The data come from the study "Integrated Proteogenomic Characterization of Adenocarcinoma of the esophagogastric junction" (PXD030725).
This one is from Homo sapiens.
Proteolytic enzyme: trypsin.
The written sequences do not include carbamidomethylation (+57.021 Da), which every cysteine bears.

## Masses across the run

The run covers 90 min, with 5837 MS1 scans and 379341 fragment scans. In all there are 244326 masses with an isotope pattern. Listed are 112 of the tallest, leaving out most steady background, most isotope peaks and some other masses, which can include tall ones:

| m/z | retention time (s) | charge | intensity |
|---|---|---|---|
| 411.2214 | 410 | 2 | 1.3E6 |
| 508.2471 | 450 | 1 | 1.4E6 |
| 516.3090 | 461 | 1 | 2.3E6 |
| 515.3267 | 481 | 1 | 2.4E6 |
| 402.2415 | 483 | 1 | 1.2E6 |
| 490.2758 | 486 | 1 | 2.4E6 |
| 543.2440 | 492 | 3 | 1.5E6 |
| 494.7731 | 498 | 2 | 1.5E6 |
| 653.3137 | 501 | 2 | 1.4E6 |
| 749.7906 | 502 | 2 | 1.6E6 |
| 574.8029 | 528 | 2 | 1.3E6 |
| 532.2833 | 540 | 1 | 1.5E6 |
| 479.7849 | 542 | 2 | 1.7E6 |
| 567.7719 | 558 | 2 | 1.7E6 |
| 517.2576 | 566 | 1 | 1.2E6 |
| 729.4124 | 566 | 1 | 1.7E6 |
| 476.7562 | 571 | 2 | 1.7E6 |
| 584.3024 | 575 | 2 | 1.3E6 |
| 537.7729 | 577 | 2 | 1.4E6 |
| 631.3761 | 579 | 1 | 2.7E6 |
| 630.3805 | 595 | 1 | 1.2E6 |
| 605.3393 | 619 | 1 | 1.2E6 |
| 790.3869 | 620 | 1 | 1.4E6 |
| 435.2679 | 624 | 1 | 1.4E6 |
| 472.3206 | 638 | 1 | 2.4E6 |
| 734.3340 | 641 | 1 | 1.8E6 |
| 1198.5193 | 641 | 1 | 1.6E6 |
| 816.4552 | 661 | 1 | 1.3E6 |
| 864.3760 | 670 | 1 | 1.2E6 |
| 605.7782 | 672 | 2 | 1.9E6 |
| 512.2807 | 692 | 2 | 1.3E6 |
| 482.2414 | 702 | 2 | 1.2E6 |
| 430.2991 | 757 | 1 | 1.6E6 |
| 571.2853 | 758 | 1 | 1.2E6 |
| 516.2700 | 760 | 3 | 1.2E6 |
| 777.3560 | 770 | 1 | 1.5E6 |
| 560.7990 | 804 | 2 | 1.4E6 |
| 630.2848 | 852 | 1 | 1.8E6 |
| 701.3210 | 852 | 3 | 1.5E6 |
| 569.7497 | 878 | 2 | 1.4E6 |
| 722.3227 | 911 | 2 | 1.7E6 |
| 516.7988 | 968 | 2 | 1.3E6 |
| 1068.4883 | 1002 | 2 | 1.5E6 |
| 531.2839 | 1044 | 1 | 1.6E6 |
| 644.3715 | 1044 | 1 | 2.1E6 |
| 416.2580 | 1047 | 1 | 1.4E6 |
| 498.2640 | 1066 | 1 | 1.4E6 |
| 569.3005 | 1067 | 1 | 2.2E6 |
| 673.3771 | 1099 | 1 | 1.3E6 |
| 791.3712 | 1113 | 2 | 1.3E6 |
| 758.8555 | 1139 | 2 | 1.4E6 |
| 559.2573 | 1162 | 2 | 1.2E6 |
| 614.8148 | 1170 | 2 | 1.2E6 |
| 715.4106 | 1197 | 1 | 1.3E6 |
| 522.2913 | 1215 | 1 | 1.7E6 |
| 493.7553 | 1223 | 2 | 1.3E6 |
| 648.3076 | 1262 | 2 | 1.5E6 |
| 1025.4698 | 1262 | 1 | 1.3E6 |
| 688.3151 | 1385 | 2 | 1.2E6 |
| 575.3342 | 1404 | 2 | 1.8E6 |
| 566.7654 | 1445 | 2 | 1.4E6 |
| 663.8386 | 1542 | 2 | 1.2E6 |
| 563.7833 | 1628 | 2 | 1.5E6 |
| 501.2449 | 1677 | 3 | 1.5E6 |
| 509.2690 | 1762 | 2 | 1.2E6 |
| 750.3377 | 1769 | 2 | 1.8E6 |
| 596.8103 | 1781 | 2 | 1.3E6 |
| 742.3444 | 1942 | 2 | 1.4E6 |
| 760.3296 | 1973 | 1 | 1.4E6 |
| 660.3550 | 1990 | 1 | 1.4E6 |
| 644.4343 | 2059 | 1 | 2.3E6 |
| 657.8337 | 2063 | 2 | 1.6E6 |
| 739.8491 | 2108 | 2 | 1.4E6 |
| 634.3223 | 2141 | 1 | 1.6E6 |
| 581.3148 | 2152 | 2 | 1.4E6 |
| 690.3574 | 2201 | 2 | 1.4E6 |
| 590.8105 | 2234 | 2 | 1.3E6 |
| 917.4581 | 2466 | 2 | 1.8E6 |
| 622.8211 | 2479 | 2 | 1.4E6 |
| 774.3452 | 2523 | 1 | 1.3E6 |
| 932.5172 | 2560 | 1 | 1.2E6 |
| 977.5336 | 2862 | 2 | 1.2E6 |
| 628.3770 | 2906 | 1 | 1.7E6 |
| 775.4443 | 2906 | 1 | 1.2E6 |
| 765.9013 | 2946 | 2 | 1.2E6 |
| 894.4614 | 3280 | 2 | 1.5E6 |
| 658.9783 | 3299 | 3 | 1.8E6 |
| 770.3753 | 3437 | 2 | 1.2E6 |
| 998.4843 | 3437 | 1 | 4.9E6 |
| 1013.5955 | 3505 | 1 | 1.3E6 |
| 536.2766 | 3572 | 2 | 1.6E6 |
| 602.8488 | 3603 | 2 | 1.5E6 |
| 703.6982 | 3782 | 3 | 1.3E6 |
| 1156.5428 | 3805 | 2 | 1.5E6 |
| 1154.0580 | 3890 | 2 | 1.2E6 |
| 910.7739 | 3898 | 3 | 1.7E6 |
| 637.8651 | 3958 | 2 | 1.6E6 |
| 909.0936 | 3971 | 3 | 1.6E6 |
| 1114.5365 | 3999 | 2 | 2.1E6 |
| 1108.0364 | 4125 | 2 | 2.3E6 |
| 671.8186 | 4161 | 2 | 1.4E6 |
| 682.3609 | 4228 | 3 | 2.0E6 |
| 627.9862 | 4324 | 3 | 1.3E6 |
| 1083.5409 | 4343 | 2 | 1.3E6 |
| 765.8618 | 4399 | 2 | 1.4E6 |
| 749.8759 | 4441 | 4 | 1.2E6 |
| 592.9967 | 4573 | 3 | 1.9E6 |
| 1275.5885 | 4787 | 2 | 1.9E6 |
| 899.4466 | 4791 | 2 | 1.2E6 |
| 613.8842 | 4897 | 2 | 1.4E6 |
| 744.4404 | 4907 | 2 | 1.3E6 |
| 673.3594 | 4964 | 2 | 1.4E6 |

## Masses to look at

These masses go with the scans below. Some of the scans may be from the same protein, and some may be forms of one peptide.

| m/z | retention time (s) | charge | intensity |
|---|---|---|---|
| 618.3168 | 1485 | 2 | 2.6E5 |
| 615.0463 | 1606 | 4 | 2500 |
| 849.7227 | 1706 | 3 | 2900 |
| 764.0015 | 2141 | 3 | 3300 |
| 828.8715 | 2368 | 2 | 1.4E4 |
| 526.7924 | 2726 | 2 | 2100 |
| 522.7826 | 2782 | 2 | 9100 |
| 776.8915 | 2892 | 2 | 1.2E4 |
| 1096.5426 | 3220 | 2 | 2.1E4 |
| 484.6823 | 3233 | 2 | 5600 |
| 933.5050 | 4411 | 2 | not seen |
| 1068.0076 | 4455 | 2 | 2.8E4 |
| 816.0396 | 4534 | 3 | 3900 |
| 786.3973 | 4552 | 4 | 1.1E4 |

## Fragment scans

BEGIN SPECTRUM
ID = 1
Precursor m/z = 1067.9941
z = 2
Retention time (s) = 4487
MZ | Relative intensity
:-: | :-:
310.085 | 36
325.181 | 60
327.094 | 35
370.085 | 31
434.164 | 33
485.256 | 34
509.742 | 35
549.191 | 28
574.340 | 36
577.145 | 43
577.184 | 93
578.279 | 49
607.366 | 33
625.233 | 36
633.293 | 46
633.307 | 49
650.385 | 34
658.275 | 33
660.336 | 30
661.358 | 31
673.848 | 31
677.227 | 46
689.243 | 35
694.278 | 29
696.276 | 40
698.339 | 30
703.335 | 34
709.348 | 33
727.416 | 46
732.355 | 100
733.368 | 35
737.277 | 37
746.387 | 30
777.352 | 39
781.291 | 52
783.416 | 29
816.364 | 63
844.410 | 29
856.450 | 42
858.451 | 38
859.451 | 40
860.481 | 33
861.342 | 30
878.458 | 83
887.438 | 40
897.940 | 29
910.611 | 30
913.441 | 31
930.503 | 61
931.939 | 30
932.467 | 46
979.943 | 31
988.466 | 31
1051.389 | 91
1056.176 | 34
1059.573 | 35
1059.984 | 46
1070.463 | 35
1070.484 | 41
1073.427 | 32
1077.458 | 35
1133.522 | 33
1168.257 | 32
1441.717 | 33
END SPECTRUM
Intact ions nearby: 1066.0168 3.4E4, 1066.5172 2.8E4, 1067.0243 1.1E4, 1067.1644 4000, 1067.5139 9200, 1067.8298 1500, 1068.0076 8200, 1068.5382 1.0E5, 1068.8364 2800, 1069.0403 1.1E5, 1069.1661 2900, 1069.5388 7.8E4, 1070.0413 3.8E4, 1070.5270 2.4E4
Ion assignments: y5 633.293, y6 746.387, y7 859.451, y8 930.503, y12 1441.717, b6 694.278, b7 781.291, y15-NH3^2+ 887.438, b3-H2O 327.094, b5-H2O 577.184, b9-H2O 1073.427
Top hit: DNDSYVSFYNALLHEGYK
Conf.: good

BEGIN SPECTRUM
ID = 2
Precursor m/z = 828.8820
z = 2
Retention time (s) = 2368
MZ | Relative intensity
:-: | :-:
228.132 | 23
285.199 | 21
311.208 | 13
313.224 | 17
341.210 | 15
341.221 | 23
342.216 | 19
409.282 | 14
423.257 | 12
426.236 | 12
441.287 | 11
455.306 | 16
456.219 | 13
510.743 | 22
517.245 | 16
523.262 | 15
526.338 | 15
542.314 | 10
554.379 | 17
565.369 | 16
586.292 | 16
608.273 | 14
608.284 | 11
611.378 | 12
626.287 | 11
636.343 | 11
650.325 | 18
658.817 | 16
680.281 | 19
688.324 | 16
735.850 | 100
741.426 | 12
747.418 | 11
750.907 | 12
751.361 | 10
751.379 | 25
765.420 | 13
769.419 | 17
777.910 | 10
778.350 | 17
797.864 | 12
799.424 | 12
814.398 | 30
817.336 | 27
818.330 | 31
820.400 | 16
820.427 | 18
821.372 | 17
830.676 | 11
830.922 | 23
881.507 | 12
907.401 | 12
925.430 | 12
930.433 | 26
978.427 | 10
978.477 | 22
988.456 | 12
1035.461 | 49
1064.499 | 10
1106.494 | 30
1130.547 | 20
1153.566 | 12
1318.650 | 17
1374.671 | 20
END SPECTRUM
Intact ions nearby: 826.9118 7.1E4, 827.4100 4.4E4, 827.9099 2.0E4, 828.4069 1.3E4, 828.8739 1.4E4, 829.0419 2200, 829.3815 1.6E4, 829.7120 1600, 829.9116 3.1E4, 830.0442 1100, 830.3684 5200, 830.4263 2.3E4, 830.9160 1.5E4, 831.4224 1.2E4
Ion assignments: y7 680.281, y8 817.336, y9 930.433, y11 1130.547, y12^2+ 658.817, y14^2+ 735.850, b6 626.287, b6-H2O 608.284
Top hit: GEPGWVTIHGMAGCGK
Conf.: good

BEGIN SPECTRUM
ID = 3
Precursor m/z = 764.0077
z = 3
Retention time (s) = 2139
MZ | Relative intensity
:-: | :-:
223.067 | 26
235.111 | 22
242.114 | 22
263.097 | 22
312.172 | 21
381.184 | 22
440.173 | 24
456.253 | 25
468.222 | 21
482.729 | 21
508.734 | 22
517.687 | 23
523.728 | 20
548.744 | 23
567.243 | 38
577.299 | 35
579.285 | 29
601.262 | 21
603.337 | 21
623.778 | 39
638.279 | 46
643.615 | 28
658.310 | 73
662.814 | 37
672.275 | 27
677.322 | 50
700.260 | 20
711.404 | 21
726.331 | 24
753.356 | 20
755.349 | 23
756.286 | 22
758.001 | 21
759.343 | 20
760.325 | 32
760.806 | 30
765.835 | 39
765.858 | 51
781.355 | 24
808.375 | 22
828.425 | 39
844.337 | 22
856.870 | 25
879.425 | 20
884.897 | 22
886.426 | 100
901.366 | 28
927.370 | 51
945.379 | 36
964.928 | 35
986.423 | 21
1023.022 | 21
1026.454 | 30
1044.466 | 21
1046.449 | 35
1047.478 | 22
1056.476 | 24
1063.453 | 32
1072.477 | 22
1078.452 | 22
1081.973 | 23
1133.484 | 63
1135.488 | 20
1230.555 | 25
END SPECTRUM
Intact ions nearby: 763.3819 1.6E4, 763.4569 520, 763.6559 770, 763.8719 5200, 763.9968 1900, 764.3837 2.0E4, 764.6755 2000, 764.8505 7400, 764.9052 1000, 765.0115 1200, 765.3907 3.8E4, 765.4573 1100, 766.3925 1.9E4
Ion assignments: y6 658.310, y8 886.426, y9 1046.449, y9^2+ 523.728, y10 1133.484, y10^2+ 567.243, y11^2+ 623.778, y17^2+ 964.928, b7 844.337, b8 945.379, b9 1044.466, b10^2+ 579.285, b13^2+ 760.325, b17^2+ 986.423, b19^2+ 1072.477, b8-H2O 927.370, b9-H2O 1026.454, b19-H2O^2+ 1063.453, a2 235.111, prec-H2O^3+ 758.001
Top hit: DFVCHQGTVLSCDISHDATK
Conf.: firm

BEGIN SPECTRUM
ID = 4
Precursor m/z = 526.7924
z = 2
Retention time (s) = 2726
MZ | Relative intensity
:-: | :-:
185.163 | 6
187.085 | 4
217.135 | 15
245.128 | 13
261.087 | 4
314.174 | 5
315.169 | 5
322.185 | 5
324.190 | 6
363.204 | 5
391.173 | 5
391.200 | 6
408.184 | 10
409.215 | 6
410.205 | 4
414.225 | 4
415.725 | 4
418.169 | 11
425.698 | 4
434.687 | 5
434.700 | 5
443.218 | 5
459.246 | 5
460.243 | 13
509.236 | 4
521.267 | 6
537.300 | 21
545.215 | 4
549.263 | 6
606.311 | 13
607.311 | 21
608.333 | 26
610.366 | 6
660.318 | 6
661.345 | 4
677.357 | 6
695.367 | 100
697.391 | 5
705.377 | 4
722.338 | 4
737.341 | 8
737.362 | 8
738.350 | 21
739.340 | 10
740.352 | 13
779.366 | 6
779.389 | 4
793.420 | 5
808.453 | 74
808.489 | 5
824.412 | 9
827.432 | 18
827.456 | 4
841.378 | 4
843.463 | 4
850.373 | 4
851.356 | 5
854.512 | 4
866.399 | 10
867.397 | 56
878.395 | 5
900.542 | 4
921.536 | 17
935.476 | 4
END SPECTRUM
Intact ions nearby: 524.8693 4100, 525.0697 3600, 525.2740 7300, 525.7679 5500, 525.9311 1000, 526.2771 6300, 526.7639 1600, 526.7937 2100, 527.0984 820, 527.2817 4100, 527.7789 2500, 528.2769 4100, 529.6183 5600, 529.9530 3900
Ion assignments: y5 537.300, y6 608.333, y7 695.367, y8 808.453, y9 921.536, b2 245.128, y7-H2O 677.357, a2 217.135
Top hit: MLISAGGYIK
Conf.: firm

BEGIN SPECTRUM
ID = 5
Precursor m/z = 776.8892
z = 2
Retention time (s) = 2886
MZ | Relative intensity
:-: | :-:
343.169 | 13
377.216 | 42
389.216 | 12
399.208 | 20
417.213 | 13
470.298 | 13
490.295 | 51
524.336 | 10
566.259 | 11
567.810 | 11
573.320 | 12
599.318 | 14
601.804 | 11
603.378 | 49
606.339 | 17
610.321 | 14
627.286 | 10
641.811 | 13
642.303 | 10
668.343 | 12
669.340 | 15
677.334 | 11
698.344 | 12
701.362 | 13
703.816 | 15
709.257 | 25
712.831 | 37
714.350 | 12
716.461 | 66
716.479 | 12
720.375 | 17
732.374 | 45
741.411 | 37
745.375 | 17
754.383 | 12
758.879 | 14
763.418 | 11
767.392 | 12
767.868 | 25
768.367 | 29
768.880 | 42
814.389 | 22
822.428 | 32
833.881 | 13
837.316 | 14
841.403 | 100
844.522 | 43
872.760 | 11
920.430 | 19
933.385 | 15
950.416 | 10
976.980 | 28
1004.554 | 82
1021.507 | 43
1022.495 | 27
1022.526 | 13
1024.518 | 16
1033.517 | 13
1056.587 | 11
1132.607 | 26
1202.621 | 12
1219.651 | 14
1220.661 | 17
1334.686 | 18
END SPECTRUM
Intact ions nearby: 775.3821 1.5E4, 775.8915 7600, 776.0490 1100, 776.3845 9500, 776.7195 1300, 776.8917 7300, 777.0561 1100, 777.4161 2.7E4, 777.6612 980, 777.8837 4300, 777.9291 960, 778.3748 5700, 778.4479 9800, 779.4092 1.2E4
Ion assignments: y3 377.216, y4 490.295, y5 603.378, y6 716.461, y7 844.522, y8 1004.554, y9 1132.607, y10 1219.651, y10^2+ 610.321, y11 1334.686, b6 709.257, b7 837.316, b8 950.416, y10-NH3 1202.621, y10-NH3^2+ 601.804, y12-H2O^2+ 732.374, b8-NH3 933.385, prec-NH3^2+ 768.367, y10 13C 1220.661
Top hit: AFDSQCQILLTTR
Conf.: firm

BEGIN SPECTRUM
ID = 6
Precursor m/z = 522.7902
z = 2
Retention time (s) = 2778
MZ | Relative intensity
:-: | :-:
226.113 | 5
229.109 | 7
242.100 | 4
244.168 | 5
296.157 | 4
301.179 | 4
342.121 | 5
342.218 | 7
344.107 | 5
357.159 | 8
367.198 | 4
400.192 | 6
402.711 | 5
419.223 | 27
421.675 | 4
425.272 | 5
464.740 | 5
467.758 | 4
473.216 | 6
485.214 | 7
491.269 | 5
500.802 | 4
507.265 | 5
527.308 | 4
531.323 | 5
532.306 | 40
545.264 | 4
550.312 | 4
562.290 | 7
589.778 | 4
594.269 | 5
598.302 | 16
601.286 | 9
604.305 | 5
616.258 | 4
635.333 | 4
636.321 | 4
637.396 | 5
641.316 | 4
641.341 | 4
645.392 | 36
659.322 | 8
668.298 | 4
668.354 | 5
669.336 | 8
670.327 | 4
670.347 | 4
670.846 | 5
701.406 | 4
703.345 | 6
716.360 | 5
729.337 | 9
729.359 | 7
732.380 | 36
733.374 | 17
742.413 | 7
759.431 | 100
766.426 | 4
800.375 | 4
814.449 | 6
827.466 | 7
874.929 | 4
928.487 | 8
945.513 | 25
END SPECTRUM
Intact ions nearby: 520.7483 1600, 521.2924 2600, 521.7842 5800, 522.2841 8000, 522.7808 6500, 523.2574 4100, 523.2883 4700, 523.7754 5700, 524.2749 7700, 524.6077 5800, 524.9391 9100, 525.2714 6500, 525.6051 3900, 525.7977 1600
Ion assignments: y4 419.223, y5 532.306, y6 645.392, y7 759.431, y8 945.513, b3 400.192, y7-NH3 742.413, y8-NH3 928.487, y8-NH3^2+ 464.740, b7-H2O 766.426
Top hit: VWNIITGNK
Conf.: firm

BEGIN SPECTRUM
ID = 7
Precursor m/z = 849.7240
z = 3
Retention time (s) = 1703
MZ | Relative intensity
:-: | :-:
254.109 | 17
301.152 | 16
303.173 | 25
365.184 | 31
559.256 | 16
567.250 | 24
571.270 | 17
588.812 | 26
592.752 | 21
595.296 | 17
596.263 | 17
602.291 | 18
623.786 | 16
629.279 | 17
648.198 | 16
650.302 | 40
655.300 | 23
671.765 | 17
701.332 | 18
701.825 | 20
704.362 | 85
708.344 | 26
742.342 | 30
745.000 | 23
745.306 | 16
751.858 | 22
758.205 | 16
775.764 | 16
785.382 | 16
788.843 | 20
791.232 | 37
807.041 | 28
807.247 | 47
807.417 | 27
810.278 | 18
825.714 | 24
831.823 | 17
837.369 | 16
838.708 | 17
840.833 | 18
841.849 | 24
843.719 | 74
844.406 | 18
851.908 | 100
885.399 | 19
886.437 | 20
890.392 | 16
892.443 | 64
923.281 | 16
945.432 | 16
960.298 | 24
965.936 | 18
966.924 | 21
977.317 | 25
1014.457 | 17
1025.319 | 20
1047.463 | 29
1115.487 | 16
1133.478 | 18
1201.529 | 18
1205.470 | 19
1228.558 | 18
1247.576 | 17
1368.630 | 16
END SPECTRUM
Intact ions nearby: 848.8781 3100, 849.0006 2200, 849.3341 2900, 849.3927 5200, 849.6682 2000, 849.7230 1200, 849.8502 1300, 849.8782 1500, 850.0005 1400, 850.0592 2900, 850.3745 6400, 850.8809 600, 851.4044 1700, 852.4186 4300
Against scan 3, this peptide measures about 257.15 Da heavier. The peaks in common include that scan's y8, y10, y10^2+ and y11^2+.
Ion assignments: y8 886.437, y10 1133.478, y10^2+ 567.250, y11^2+ 623.786, y18^2+ 1014.457, b16^2+ 945.432, y10-H2O 1115.487, y11-H2O 1228.558, b5-NH3 602.291, b5-H2O^2+ 301.152, b10-H2O^2+ 592.752, b13-H2O^2+ 742.342, prec-H2O^3+ 843.719
Top hit: EKDFVCHQGTVLSCDISHDATK
Conf.: tentative

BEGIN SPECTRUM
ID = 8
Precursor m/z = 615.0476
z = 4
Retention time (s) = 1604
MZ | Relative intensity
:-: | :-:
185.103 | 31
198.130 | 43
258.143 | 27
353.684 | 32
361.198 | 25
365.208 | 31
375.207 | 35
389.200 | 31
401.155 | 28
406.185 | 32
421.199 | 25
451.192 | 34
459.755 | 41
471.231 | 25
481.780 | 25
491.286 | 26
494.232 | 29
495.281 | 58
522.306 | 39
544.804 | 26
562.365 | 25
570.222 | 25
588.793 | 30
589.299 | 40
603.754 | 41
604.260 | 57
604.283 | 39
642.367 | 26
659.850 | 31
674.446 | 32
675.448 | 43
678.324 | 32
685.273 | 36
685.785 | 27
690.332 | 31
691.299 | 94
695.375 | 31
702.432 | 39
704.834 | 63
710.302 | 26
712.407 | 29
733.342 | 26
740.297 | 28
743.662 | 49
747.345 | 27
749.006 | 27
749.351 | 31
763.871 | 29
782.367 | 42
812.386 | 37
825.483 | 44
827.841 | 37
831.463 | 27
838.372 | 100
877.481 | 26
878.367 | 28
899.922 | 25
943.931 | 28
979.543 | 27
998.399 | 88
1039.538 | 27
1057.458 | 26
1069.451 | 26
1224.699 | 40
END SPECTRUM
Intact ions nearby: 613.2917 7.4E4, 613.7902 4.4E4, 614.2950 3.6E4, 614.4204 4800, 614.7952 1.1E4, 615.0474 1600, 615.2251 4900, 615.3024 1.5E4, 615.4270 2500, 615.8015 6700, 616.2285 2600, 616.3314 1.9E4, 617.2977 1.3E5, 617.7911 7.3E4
Ion assignments: y5 604.260, y6 691.299, y7 838.372, y8 998.399, y9 1069.451, y10^2+ 603.754, y11^2+ 685.273, y14^2+ 827.841, y15^2+ 878.367, y19^3+ 749.006, b6 702.432, b8^2+ 459.755, b9^2+ 495.281, b10^2+ 544.804, int. PHTD 451.192, int. AVYH 471.231
Top hit: LVVRPHTDAVYHACFSEDGQR
Conf.: firm

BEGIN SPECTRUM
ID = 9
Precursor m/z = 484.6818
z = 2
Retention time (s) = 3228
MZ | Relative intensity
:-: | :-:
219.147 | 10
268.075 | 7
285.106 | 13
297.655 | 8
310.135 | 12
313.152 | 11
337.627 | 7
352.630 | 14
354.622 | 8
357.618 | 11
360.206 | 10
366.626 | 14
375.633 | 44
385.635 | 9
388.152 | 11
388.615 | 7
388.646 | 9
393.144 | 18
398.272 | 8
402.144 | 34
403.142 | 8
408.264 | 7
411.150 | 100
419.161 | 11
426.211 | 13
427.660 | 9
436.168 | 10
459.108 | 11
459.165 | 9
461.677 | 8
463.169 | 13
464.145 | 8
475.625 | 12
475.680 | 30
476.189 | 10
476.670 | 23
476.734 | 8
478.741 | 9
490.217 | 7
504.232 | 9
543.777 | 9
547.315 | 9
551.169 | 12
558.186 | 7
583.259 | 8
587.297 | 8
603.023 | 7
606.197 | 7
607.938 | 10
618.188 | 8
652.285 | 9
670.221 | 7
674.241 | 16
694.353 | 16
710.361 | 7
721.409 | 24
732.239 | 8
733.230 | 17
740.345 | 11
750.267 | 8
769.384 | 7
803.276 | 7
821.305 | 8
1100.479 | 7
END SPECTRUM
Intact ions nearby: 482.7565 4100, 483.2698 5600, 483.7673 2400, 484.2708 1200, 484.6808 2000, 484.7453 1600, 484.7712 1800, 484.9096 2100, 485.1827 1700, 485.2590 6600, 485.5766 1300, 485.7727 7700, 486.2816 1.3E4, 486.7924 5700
Ion assignments: no ion series assigned
Top hit: no peptide assigned

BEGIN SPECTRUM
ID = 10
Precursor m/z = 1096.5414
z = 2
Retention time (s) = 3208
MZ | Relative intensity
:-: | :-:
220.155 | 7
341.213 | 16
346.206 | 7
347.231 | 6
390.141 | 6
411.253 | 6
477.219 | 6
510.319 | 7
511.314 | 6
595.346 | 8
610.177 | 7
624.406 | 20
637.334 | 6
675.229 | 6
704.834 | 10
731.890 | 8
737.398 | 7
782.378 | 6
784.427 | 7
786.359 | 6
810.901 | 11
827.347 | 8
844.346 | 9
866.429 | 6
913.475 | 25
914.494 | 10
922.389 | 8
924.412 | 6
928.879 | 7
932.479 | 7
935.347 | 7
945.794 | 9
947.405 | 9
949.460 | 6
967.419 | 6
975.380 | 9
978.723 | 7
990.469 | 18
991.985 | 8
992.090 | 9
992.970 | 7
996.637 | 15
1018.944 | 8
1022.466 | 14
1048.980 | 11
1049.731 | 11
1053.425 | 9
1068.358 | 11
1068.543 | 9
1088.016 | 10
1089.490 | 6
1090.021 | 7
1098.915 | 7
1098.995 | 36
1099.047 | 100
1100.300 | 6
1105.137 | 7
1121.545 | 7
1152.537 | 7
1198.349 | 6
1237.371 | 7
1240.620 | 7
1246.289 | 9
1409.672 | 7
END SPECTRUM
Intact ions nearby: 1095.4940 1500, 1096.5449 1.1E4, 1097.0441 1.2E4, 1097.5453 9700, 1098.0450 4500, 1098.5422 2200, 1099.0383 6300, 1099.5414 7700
Ion assignments: y3 346.206, y5 637.334, y12^2+ 704.834, y17^2+ 990.469, b3 341.213, b5 511.314, b6 624.406, b7 784.427, b8 913.475, b11 1240.620, b10-H2O 1121.545, prec-NH3^2+ 1088.016
Top hit: IVQLGLCEPETSEVYQQAK
Conf.: firm

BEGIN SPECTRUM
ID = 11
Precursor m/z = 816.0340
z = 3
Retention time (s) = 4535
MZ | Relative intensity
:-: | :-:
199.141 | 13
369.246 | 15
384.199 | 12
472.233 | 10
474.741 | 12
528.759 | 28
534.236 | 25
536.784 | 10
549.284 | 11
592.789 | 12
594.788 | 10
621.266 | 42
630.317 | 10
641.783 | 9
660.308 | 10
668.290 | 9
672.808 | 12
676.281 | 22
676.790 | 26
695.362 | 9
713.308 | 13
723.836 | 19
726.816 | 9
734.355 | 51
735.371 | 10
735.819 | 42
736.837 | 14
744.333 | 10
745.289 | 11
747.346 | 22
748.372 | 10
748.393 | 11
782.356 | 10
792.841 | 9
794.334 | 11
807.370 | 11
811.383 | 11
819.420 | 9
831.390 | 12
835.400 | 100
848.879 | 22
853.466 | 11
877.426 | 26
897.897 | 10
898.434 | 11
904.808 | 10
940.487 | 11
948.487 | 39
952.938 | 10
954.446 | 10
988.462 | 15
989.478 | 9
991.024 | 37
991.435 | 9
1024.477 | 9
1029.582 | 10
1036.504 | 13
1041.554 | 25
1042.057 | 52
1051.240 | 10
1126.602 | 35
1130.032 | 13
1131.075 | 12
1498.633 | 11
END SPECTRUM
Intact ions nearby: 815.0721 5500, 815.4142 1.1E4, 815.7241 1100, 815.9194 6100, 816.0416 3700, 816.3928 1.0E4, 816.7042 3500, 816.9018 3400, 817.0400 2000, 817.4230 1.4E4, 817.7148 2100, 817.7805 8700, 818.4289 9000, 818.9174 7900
Ion assignments: y4 534.236, y5 621.266, y6 734.355, y7 835.400, y8 948.487, y8^2+ 474.741, y17^2+ 991.435, y20^3+ 782.356, b12^2+ 676.281, b13 1498.633
Top hit: TSYIMDHMISDGFLTISEEEK
Conf.: good

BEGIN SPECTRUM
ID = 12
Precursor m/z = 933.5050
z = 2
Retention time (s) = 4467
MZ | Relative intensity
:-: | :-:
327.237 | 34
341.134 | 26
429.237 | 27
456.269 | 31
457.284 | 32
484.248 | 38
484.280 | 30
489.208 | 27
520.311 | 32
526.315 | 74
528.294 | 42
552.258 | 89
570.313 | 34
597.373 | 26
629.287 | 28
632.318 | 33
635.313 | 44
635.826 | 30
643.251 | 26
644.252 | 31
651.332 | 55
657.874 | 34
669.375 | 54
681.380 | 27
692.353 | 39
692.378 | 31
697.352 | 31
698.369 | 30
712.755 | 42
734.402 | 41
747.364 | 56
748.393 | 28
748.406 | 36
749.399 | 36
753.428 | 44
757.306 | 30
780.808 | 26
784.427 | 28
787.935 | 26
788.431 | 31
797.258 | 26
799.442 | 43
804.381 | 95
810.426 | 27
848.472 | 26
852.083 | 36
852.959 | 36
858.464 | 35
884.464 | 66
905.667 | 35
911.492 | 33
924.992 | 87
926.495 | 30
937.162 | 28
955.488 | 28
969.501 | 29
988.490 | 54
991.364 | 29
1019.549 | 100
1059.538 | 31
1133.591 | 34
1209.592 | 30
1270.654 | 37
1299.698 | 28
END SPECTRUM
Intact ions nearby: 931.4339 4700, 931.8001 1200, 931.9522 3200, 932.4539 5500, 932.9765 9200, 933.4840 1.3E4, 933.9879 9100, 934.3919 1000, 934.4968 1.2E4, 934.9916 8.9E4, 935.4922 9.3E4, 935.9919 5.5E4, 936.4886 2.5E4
Ion assignments: y6 552.258, y7 651.332, y13^2+ 635.313, y15^2+ 748.406, b5 484.280, b10 1019.549, b13^2+ 657.874, b16^2+ 788.431, y17-H2O^2+ 810.426, b14-H2O^2+ 692.378, prec-NH3^2+ 924.992
Top hit: DLAALLHDGIPVVSSSSGK
Conf.: good

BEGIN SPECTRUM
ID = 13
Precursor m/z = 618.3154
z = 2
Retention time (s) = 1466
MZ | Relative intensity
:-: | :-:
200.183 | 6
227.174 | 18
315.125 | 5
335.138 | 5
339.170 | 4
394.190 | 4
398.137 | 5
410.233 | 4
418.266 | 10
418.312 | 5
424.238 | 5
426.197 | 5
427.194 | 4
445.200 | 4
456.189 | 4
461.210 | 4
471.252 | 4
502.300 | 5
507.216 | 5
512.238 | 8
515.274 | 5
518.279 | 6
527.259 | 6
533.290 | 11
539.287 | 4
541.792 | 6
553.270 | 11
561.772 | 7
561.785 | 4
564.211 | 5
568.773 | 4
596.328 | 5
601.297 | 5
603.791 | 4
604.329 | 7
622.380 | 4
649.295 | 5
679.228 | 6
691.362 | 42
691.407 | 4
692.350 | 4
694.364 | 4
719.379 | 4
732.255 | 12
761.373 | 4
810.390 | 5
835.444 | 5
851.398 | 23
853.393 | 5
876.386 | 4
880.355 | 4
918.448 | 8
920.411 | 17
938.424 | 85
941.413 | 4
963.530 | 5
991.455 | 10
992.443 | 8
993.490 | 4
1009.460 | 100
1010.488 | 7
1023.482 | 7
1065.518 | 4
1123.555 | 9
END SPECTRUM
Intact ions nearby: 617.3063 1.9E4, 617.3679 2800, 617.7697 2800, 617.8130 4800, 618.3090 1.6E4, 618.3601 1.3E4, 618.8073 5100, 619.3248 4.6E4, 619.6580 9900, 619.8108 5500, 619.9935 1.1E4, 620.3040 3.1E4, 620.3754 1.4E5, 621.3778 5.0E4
Ion assignments: y4 418.266, y5 533.290, y6 604.329, y7 691.362, y8 851.398, y8^2+ 426.197, y9 938.424, y10 1009.460, y11^2+ 561.772, b2 227.174, y5-H2O 515.274, y9-H2O 920.411, y9-NH3^2+ 461.210, y10-H2O 991.455, y10-NH3 992.443, y11-NH3^2+ 553.270, b5-H2O 527.259
Top hit: LLASCSADGTLK
Conf.: firm

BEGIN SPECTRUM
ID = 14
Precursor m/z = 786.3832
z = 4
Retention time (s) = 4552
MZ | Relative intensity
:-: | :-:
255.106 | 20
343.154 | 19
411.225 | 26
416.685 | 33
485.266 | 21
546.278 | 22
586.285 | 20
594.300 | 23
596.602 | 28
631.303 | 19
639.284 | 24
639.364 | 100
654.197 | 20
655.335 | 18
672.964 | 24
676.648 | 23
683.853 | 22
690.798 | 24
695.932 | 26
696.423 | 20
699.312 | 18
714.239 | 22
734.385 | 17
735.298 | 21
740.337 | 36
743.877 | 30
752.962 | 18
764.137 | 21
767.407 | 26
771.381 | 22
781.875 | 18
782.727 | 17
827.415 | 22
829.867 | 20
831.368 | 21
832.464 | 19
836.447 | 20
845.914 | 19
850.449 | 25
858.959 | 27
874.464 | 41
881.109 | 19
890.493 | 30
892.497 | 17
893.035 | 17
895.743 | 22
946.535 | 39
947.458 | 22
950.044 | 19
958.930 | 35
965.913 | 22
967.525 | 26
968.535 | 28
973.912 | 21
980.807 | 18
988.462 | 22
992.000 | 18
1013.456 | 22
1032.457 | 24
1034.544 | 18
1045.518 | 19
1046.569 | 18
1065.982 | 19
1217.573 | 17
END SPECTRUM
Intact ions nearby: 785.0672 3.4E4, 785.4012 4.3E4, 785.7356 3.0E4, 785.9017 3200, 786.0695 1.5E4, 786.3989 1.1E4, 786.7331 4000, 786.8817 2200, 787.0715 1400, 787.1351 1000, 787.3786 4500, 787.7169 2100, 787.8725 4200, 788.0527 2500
Ion assignments: no ion series assigned
Top hit: no confident match

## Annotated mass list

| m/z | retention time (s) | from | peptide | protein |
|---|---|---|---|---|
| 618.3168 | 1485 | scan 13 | LLASCSADGTLK | APAF1 |
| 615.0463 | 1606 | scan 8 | LVVRPHTDAVYHACFSEDGQR | APAF1 |
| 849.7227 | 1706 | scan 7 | EKDFVCHQGTVLSCDISHDATK (uncertain) | APAF1, if the peptide is right |
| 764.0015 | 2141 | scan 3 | DFVCHQGTVLSCDISHDATK | APAF1 |
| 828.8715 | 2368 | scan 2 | GEPGWVTIHGMAGCGK | APAF1 |
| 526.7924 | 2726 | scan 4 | MLISAGGYIK | APAF1 |
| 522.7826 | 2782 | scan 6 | VWNIITGNK | APAF1 |
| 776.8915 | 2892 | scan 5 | AFDSQCQILLTTR | APAF1 |
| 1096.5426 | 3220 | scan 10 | IVQLGLCEPETSEVYQQAK | APAF1 |
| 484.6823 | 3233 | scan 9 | unknown | - |
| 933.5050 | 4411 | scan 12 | DLAALLHDGIPVVSSSSGK | APAF1 |
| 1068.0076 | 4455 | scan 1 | DNDSYVSFYNALLHEGYK | APAF1 |
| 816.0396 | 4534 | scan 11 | TSYIMDHMISDGFLTISEEEK | APAF1 |
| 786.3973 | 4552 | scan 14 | unknown | - |

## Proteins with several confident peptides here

- Scans 1, 2, 3, 4, 5, 6, 8, 10, 11, 12 and 13: 11 peptides of Apoptotic protease-activating factor 1 (APAF1, O14727). These scans cover residues 22-42, 64-100, 145-160, 253-265, 563-581, 609-629, 757-768, 1069-1077, 1080-1099 and 1191-1200 of its 1248 residues. Scan 7 may belong here too.